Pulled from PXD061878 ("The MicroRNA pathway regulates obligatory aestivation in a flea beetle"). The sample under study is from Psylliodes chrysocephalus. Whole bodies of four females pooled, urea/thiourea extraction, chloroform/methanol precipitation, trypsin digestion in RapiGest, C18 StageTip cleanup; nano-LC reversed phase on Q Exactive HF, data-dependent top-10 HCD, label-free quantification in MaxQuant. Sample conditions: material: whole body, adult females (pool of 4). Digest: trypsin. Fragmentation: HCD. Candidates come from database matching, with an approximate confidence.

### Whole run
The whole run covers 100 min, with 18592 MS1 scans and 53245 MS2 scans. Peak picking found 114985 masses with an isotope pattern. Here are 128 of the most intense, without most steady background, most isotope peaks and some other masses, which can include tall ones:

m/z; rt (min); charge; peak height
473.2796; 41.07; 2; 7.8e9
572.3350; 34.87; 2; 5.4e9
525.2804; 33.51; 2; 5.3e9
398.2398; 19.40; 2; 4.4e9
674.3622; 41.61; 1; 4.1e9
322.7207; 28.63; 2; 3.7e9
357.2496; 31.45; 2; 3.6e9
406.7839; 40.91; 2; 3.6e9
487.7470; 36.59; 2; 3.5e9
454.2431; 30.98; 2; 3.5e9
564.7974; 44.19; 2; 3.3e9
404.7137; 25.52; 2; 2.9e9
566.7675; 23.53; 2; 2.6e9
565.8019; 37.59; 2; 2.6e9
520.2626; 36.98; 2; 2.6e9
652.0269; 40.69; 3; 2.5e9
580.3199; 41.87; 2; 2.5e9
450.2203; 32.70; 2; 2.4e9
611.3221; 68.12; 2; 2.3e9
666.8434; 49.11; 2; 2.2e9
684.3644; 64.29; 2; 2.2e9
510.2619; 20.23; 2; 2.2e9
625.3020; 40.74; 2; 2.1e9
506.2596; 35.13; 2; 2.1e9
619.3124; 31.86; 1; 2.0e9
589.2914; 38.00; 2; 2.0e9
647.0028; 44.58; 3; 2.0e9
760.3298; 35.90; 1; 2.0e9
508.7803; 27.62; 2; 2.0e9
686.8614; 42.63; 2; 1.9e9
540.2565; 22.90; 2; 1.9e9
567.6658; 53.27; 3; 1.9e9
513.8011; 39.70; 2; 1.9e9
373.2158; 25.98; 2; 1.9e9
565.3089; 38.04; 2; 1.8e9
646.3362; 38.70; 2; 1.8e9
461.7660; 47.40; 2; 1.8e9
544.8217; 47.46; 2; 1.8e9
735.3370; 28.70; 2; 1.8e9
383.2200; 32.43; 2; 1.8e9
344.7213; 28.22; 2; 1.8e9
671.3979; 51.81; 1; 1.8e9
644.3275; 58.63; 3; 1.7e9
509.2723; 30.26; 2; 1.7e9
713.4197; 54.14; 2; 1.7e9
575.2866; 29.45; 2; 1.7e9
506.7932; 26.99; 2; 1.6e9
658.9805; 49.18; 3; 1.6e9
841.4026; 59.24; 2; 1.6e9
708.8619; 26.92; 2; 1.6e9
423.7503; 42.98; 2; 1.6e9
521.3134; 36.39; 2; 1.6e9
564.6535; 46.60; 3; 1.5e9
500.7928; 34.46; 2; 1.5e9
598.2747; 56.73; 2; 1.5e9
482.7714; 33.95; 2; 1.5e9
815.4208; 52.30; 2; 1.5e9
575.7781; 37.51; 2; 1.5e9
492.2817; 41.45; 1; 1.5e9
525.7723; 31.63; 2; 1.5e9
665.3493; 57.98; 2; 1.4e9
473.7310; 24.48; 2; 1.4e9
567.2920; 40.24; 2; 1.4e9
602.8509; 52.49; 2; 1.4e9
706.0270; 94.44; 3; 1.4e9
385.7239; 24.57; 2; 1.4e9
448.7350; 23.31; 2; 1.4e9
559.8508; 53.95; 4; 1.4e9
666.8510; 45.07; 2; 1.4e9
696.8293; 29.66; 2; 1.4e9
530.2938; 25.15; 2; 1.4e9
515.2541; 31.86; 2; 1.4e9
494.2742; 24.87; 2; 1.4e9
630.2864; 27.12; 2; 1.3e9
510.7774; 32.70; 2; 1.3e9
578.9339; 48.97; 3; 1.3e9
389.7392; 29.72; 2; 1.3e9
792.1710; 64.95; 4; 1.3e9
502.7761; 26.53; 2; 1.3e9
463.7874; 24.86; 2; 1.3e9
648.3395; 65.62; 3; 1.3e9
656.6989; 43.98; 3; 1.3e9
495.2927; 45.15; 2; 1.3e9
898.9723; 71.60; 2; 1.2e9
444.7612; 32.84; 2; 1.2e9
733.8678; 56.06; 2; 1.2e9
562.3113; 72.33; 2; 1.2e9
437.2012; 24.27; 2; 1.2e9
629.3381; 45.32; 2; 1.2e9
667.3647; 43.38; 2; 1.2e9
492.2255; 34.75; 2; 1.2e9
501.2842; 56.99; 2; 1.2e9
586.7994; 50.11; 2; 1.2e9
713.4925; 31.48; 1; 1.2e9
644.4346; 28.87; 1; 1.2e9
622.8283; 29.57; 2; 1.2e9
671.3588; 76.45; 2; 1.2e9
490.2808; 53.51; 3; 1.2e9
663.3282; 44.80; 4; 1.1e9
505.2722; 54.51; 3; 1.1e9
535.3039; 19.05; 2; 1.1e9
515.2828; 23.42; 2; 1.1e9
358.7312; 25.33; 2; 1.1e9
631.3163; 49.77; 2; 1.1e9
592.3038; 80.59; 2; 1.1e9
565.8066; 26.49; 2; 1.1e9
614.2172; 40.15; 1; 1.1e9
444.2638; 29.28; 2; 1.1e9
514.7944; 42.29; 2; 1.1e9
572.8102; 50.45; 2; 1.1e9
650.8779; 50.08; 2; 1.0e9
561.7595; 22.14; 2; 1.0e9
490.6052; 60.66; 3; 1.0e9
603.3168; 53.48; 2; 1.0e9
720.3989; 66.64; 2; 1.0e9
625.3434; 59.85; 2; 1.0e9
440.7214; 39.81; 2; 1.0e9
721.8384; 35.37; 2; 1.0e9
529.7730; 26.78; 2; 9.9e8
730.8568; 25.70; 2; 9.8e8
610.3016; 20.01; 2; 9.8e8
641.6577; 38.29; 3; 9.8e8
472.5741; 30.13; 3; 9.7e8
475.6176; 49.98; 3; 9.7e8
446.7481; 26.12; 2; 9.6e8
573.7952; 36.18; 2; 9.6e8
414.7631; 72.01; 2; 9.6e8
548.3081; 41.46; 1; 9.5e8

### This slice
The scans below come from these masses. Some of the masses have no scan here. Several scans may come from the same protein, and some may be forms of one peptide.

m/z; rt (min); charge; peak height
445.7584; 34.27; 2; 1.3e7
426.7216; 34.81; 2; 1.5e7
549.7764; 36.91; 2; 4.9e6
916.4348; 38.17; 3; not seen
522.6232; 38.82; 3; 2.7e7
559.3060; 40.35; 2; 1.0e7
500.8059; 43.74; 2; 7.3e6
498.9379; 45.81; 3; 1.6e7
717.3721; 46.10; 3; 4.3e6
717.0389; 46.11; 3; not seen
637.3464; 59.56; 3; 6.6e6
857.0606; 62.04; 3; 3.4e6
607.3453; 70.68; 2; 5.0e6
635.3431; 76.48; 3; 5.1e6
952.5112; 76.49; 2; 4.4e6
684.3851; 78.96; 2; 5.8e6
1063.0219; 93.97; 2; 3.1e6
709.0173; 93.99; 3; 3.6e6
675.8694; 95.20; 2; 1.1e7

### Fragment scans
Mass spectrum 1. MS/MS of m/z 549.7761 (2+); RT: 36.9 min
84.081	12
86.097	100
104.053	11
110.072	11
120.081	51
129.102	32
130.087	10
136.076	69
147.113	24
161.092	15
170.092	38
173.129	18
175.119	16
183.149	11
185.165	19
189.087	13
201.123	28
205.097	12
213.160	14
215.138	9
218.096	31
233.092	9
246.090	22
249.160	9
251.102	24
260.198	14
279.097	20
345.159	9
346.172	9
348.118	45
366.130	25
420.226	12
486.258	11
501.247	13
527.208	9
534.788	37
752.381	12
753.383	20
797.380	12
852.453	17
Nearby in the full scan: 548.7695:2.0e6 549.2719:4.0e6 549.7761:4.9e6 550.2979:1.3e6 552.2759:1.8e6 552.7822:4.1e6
Rank 1: TSIDYVWSK (almost certain, 98%)
Protein: Small ribosomal subunit protein mS29 (PSYICH_LOCUS2021, A0A9P0CJF7)
Fragment matches: 84.08 Imm-K-17, 86.10 Imm-L/I, 129.10 y1-18, 130.09 y1-17, 136.08 Imm-Y, 147.11 y1, 161.09 a2, 189.09 b2, 420.23 y3, 797.38 y6

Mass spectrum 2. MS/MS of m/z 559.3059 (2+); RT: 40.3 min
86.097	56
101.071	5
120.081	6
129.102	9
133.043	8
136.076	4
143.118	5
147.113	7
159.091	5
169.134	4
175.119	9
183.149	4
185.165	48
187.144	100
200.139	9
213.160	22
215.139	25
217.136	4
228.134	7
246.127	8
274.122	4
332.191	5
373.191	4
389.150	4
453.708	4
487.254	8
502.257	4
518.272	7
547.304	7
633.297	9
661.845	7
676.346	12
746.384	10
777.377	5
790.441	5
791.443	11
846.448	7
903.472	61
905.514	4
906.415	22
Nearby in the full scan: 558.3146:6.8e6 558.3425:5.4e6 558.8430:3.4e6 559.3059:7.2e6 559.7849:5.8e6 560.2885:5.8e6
Rank 1: TLGGLEMQIR (almost certain, 99%)
Protein: Hypoxia up-regulated protein 1 (PSYICH_LOCUS4985, A0A9P0CK86)
Fragment matches: 86.10 Imm-L/I, 101.07 Imm-Q, 175.12 y1, 187.14 a2, 215.14 b2, 228.13 int(LGG), 389.15 int(EMQ), 547.30 y4, 676.35 y5, 846.45 y7, 903.47 y8
Probably co-isolated: VIC[+57.0215]IDWNAK (2+), giving 147.11 y1, 213.16 b2, 332.19 y3, 373.19 b3, 518.27 y4, 633.30 y5, 746.38 y6, 906.42 y7

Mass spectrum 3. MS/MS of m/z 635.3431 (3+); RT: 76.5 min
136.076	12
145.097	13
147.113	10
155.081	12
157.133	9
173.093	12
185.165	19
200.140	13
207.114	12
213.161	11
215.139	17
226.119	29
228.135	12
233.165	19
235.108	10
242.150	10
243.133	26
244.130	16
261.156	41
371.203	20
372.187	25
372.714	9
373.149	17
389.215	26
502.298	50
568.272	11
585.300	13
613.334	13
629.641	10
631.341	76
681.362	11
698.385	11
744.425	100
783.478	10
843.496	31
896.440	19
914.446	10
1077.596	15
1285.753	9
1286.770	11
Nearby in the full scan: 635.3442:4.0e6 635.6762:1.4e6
Rank 1: ATALNNLESFVIEIQNK (almost certain, 99%)
Protein: Hypoxia up-regulated protein 1 (PSYICH_LOCUS4985, A0A9P0CK86)
Fragment matches: 145.10 a2, 147.11 y1, 155.08 b2-18, 173.09 b2, 185.17 int(VI-28), 200.14 int(LN-28), 207.11 int(SF-28), 213.16 int(VI), 215.14 int(LE-28), 226.12 b3-18, 228.14 int(LN), 235.11 int(SF), 242.15 int(IQ), 243.13 int(LE), 244.13 b3, 261.16 y2, 371.20 y3-18, 372.19 y3-17, 372.71 y6^2, 389.22 y3, 502.30 y4, 568.27 b6-17, 585.30 b6, 613.33 y5-18, 631.34 y5, 681.36 b7-17, 698.39 b7, 744.43 y6, 843.50 y7, 1077.60 y9

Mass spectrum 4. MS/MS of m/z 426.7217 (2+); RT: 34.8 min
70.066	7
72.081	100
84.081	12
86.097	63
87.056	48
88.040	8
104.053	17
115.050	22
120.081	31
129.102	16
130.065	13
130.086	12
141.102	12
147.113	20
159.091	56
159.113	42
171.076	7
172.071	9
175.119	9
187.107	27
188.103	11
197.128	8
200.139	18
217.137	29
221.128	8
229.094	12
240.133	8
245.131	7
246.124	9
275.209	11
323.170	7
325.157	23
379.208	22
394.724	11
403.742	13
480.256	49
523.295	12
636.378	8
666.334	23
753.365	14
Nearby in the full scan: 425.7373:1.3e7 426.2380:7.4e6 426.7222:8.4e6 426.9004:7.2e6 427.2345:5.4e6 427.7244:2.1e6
Rank 1: VSWTFGR (almost certain, 99%)
Protein: lactoylglutathione lyase (PSYICH_LOCUS5317, A0A9P0G8V7)
Fragment matches: 72.08 Imm-V, 120.08 Imm-F, 159.09 Imm-W, 159.11 a2, 175.12 y1, 187.11 b2, 325.16 y5-17^2, 379.21 y3, 480.26 y4, 666.33 y5, 753.37 y6

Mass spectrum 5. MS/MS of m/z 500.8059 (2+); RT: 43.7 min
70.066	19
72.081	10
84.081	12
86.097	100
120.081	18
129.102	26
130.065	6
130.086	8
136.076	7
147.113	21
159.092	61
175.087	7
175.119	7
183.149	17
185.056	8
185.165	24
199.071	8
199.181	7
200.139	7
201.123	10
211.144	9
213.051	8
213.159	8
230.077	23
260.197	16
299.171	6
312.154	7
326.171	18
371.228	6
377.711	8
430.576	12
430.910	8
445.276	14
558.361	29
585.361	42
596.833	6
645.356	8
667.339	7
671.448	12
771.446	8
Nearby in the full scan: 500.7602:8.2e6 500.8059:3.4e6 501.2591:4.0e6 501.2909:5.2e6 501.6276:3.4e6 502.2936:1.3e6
Rank 1: TIDLIAINK (almost certain, 98%)
Protein: Uncharacterized protein (PSYICH_LOCUS10300, A0A9P0CX67)
Fragment matches: 84.08 Imm-K-17, 86.10 Imm-L/I, 129.10 y1-18, 130.09 y1-17, 147.11 y1, 299.17 int(AIN), 312.15 b3-18, 445.28 y4, 558.36 y5, 671.45 y6

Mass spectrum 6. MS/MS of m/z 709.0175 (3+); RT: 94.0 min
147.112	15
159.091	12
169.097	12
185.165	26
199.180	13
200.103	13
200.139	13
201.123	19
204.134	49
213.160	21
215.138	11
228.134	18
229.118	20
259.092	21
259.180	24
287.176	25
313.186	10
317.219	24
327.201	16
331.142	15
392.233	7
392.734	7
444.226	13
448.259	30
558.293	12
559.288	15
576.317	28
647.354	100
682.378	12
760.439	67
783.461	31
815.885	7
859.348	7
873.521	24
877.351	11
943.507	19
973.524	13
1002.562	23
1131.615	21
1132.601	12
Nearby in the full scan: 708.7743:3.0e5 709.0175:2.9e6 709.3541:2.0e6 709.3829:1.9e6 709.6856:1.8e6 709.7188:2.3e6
Rank 1: IDDETSFSVEELIAQMLGK (almost certain, 99%)
Protein: Hypoxia up-regulated protein 1 (PSYICH_LOCUS4985, A0A9P0CK86)
Fragment matches: 147.11 y1, 200.10 int(AQ), 201.12 a2, 204.13 y2, 229.12 b2, 259.09 int(EE), 313.19 int(IAQ), 317.22 y3, 331.14 int(AQM), 444.23 int(IAQM), 448.26 y4, 559.29 y5-17, 576.32 y5, 647.35 y6, 760.44 y7, 873.52 y8, 877.35 b8-18, 1002.56 y9, 1131.62 y10

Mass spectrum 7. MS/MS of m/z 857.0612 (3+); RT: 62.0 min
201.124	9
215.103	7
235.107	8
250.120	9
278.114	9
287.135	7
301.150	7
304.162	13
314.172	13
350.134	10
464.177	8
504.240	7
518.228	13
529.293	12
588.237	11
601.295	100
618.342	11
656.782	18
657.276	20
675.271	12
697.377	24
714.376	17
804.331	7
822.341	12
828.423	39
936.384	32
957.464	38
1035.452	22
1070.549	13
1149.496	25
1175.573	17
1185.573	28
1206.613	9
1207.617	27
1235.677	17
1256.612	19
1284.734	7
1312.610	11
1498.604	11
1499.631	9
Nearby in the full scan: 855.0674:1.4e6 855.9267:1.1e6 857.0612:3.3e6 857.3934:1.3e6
Rank 1: HTSDFSFNVNYADLENLPAEER with an M+1 precursor (almost certain, 99%)
Protein: Hypoxia up-regulated protein 1 (PSYICH_LOCUS4985, A0A9P0CK86)
Fragment matches: 235.11 int(FS), 250.12 int(NY-28), 278.11 int(NY), 287.14 y2-17, 301.15 y5^2, 304.16 y2, 350.13 int(SDF), 464.18 int(NYAD), 504.24 y4, 518.23 b9^2, 588.24 b5, 601.30 y5, 656.78 b11^2, 675.27 b6, 714.38 y6, 804.33 b7-18, 822.34 b7, 828.42 y7, 936.38 b8, 957.46 y8, 1035.45 b9, 1070.55 y9, 1149.50 b10, 1185.57 y10, 1256.61 y11

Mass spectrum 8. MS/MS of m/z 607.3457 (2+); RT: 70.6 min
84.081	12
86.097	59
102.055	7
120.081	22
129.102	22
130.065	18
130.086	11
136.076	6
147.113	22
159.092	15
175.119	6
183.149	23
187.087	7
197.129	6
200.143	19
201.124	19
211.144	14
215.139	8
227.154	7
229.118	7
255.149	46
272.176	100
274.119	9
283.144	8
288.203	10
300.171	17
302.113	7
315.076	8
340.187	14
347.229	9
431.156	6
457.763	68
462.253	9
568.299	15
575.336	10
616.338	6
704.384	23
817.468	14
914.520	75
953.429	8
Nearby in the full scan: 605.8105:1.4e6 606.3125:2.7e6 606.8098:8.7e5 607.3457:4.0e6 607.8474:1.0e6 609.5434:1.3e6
Rank 1: WLPLEIDLSK (almost certain, 99%)
Protein: La-related protein 1 (PSYICH_LOCUS4689, A0A9P0G896)
Fragment matches: 84.08 Imm-K-17, 86.10 Imm-L/I, 102.06 Imm-E, 129.10 y1-18, 130.09 y1-17, 147.11 y1, 159.09 Imm-W, 183.15 int(LP-28), 201.12 int(LS), 211.14 int(LP), 229.12 int(ID), 272.18 a2, 300.17 b2, 340.19 int(PLE), 347.23 y3, 457.76 y8^2, 462.25 y4, 568.30 int(PLEID), 575.34 y5, 704.38 y6, 817.47 y7, 914.52 y8

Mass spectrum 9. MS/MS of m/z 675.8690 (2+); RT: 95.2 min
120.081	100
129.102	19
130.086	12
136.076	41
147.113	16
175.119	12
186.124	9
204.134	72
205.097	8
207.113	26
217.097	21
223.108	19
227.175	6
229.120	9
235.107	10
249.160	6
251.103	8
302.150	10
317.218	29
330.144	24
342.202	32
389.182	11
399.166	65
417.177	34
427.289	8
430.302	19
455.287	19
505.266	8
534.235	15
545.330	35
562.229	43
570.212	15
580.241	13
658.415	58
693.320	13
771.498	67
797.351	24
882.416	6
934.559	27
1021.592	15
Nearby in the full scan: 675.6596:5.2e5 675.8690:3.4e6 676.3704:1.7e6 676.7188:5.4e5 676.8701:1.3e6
Rank 1: [-17.0265]-QAFSYLLDLIGK (almost certain, 99%)
Protein: Hypoxia up-regulated protein 1 (PSYICH_LOCUS4985, A0A9P0CK86)
Fragment matches: 120.08 Imm-F, 129.10 y1-18, 130.09 y1-17, 136.08 Imm-Y, 147.11 y1, 186.12 y2-18, 204.13 y2, 207.11 int(FS-28), 217.10 int(FS-18), 223.11 int(SY-28), 227.18 int(LL), 229.12 int(LD), 235.11 int(FS), 251.10 int(SY), 302.15 a3, 317.22 y3, 330.14 b3, 342.20 int(LLD), 389.18 a4, 399.17 b4-18, 417.18 b4, 430.30 y4, 455.29 int(LLDL), 505.27 int(YLLD), 545.33 y5, 562.23 b5-18, 580.24 b5, 658.42 y6, 693.32 b6, 771.50 y7, 934.56 y8, 1021.59 y9

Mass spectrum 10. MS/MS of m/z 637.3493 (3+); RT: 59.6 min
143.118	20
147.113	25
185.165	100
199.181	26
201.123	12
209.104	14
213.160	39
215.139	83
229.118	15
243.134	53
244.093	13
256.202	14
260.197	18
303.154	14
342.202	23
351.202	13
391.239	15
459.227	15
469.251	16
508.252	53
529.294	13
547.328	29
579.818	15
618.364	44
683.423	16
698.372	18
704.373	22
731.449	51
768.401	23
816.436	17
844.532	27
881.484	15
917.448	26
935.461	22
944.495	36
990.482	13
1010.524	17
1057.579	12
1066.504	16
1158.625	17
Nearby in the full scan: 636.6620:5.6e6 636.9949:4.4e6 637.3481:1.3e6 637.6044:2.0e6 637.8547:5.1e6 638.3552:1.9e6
Rank 1: AHVEAPVSGSMILAGVMLK (almost certain, 99%)
Protein: NADH-ubiquinone oxidoreductase chain 4 (nad4, A0A3G1GS44)
Fragment matches: 147.11 y1, 209.10 b2, 260.20 y2, 303.15 b6^2, 391.24 y3, 459.23 b10-18^2, 508.25 b5, 547.33 y5, 618.36 y6, 704.37 b7, 731.45 y7, 844.53 y8, 917.45 b10-18, 935.46 b10, 1066.50 b11
Probably co-isolated: LVEIVGSHDLGVGITLGAHQSIGFK (4+), giving 213.16 b2, 342.20 b3, 351.20 y3, 816.44 y7, 944.50 y9, 1057.58 y10, 1158.63 y11

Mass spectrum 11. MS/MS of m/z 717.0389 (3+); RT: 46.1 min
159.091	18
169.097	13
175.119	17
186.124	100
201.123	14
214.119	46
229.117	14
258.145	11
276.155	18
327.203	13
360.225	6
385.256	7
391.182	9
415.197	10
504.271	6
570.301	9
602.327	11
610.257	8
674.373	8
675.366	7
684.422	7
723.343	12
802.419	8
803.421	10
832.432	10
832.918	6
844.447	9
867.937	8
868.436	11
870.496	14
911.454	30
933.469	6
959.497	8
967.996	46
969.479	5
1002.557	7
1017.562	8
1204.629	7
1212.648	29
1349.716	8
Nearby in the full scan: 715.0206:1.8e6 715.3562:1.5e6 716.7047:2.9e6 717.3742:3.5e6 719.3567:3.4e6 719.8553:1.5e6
Rank 1: NVLSANAEHPAQIEGLLDEK with an M+1 precursor (almost certain, 99%)
Protein: Hypoxia up-regulated protein 1 (PSYICH_LOCUS4985, A0A9P0CK86)
Fragment matches: 169.10 int(PA), 186.12 a2, 201.12 int(LS), 214.12 b2, 229.12 int(LD), 258.15 y2-18, 276.16 y2, 327.20 b3, 391.18 y3, 504.27 y4, 674.37 y6, 803.42 y7, 867.94 y16^2, 868.44 y16^2 iso1, 911.45 y17^2, 968.00 y18^2, 1212.65 y11, 1349.72 y12

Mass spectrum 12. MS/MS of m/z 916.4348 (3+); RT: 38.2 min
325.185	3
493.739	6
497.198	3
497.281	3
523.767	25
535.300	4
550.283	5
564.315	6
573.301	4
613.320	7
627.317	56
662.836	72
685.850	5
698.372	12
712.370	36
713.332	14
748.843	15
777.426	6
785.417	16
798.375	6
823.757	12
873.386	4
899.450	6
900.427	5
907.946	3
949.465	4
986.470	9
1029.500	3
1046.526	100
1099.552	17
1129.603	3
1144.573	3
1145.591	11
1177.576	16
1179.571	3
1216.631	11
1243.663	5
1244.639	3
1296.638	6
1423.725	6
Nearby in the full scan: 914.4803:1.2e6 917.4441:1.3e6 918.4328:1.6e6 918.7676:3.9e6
Rank 1: unassigned

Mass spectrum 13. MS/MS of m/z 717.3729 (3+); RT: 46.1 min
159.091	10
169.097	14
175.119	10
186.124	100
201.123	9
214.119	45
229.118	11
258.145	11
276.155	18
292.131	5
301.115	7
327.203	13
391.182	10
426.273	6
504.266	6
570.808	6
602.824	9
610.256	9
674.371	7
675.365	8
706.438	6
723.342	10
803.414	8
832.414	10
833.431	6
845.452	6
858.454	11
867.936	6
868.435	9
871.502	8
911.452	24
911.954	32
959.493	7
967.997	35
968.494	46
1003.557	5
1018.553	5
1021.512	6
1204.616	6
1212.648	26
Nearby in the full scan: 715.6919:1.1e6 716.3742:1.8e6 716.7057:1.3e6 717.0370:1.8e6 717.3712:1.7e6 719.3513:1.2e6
Rank 1: NVLSANAEHPAQIEGLLDEK with an M+2 precursor (almost certain, 99%)
Protein: Hypoxia up-regulated protein 1 (PSYICH_LOCUS4985, A0A9P0CK86)
Fragment matches: 169.10 int(PA), 186.12 a2, 201.12 int(LS), 214.12 b2, 229.12 int(LD), 258.15 y2-18, 276.16 y2, 327.20 b3, 391.18 y3, 504.27 y4, 674.37 y6, 803.41 y7, 832.41 y15^2, 867.94 y16^2, 868.44 y16^2 iso1, 911.45 y17^2, 911.95 y17^2 iso1, 968.00 y18^2, 968.49 y18^2 iso1, 1212.65 y11

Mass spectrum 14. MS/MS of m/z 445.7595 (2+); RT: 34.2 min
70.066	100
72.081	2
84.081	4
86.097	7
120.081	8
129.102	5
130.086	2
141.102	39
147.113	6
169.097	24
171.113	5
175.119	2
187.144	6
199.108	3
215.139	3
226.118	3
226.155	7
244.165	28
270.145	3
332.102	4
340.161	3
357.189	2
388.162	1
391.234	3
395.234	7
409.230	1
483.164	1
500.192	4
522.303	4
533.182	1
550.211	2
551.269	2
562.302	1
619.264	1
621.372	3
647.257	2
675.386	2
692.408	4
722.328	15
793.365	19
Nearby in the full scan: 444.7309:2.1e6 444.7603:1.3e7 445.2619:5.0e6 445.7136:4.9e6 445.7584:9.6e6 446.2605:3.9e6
Rank 1: TPAVLSFR (almost certain, 99%)
Protein: Hypoxia up-regulated protein 1 (PSYICH_LOCUS4985, A0A9P0CK86)
Fragment matches: 70.07 Imm-P, 72.08 Imm-V, 86.10 Imm-L/I, 120.08 Imm-F, 141.10 int(PA-28), 169.10 int(PA), 171.11 a2, 175.12 y1, 199.11 b2, 270.15 b3, 395.23 y7^2, 522.30 y4, 621.37 y5, 675.39 y6-17, 692.41 y6

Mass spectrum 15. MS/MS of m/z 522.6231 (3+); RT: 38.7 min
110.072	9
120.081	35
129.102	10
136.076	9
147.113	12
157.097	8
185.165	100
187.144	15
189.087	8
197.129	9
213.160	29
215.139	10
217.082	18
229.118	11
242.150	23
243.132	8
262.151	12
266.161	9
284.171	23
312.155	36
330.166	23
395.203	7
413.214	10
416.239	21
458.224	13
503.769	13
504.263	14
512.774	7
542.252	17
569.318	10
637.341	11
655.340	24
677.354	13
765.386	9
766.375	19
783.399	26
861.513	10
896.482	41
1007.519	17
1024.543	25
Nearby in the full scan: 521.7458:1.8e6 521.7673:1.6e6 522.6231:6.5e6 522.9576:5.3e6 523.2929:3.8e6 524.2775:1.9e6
Rank 1: unknown

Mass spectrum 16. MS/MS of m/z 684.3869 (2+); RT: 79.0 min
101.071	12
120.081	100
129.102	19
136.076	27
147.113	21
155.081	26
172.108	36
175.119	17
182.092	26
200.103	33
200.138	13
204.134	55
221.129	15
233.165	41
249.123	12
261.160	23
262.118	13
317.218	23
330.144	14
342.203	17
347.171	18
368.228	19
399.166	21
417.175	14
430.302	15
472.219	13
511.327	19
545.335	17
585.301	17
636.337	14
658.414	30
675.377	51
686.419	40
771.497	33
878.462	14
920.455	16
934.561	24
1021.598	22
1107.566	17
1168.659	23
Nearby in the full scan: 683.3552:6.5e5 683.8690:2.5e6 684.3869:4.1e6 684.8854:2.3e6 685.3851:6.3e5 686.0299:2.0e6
Compared with scan 9, this peptide measures about 17.04 Da heavier. Shared peaks include that scan's y1, y2, y3, y4, y6, y7, y8 and y9. Shifted by that mass: that scan's b3 to 347.17.
Rank 1: QAFSYLLDLIGK (highly likely, 90%)
Protein: Hypoxia up-regulated protein 1 (PSYICH_LOCUS4985, A0A9P0CK86)
Fragment matches: 101.07 a1, 120.08 Imm-F, 129.10 y1-18, 136.08 Imm-Y, 147.11 y1, 172.11 a2, 182.09 b2-18, 200.10 b2, 204.13 y2, 317.22 y3, 330.14 b3-17, 342.20 int(LLD), 347.17 b3, 417.18 b4-17, 430.30 y4, 658.41 y6, 675.38 precursor-18^2, 771.50 y7, 920.46 b8-18, 934.56 y8, 1021.60 y9, 1168.66 y10

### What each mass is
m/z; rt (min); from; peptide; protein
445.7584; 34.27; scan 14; TPAVLSFR; Hypoxia up-regulated protein 1 (A0A9P0CK86)
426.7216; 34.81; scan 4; VSWTFGR; lactoylglutathione lyase (A0A9P0G8V7)
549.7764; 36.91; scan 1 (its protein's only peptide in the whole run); TSIDYVWSK; Small ribosomal subunit protein mS29 (A0A9P0CJF7) (rests on one peptide)
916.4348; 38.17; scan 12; unassigned; -
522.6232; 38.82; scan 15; unassigned; -
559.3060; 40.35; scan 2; TLGGLEMQIR; Hypoxia up-regulated protein 1 (A0A9P0CK86)
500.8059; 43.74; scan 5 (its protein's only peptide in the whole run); TIDLIAINK; Uncharacterized protein (A0A9P0CX67) (rests on one peptide)
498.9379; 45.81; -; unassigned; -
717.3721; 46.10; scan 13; NVLSANAEHPAQIEGLLDEK with an M+2 precursor; Hypoxia up-regulated protein 1 (A0A9P0CK86)
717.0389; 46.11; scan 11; NVLSANAEHPAQIEGLLDEK with an M+1 precursor; Hypoxia up-regulated protein 1 (A0A9P0CK86)
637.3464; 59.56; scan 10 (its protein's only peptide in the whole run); AHVEAPVSGSMILAGVMLK; nad4 (rests on one peptide)
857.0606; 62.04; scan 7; HTSDFSFNVNYADLENLPAEER with an M+1 precursor; Hypoxia up-regulated protein 1 (A0A9P0CK86)
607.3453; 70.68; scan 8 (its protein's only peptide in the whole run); WLPLEIDLSK; La-related protein 1 (A0A9P0G896) (rests on one peptide)
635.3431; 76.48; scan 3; ATALNNLESFVIEIQNK; Hypoxia up-regulated protein 1 (A0A9P0CK86)
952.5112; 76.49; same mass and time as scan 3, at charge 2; ATALNNLESFVIEIQNK; Hypoxia up-regulated protein 1 (A0A9P0CK86)
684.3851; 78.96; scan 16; QAFSYLLDLIGK; Hypoxia up-regulated protein 1 (A0A9P0CK86)
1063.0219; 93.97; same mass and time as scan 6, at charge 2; IDDETSFSVEELIAQMLGK; Hypoxia up-regulated protein 1 (A0A9P0CK86)
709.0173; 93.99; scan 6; IDDETSFSVEELIAQMLGK; Hypoxia up-regulated protein 1 (A0A9P0CK86)
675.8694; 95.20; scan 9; [-17.0265]-QAFSYLLDLIGK; Hypoxia up-regulated protein 1 (A0A9P0CK86)

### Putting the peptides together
- Scans 2, 3, 6, 7, 9, 11, 13, 14 and 16: 7 peptides of Hypoxia up-regulated protein 1 (PSYICH_LOCUS4985, A0A9P0CK86). These scans cover residues 58-65, 85-96, 128-146, 262-271, 309-328, 472-493 and 683-699 of its 930 residues.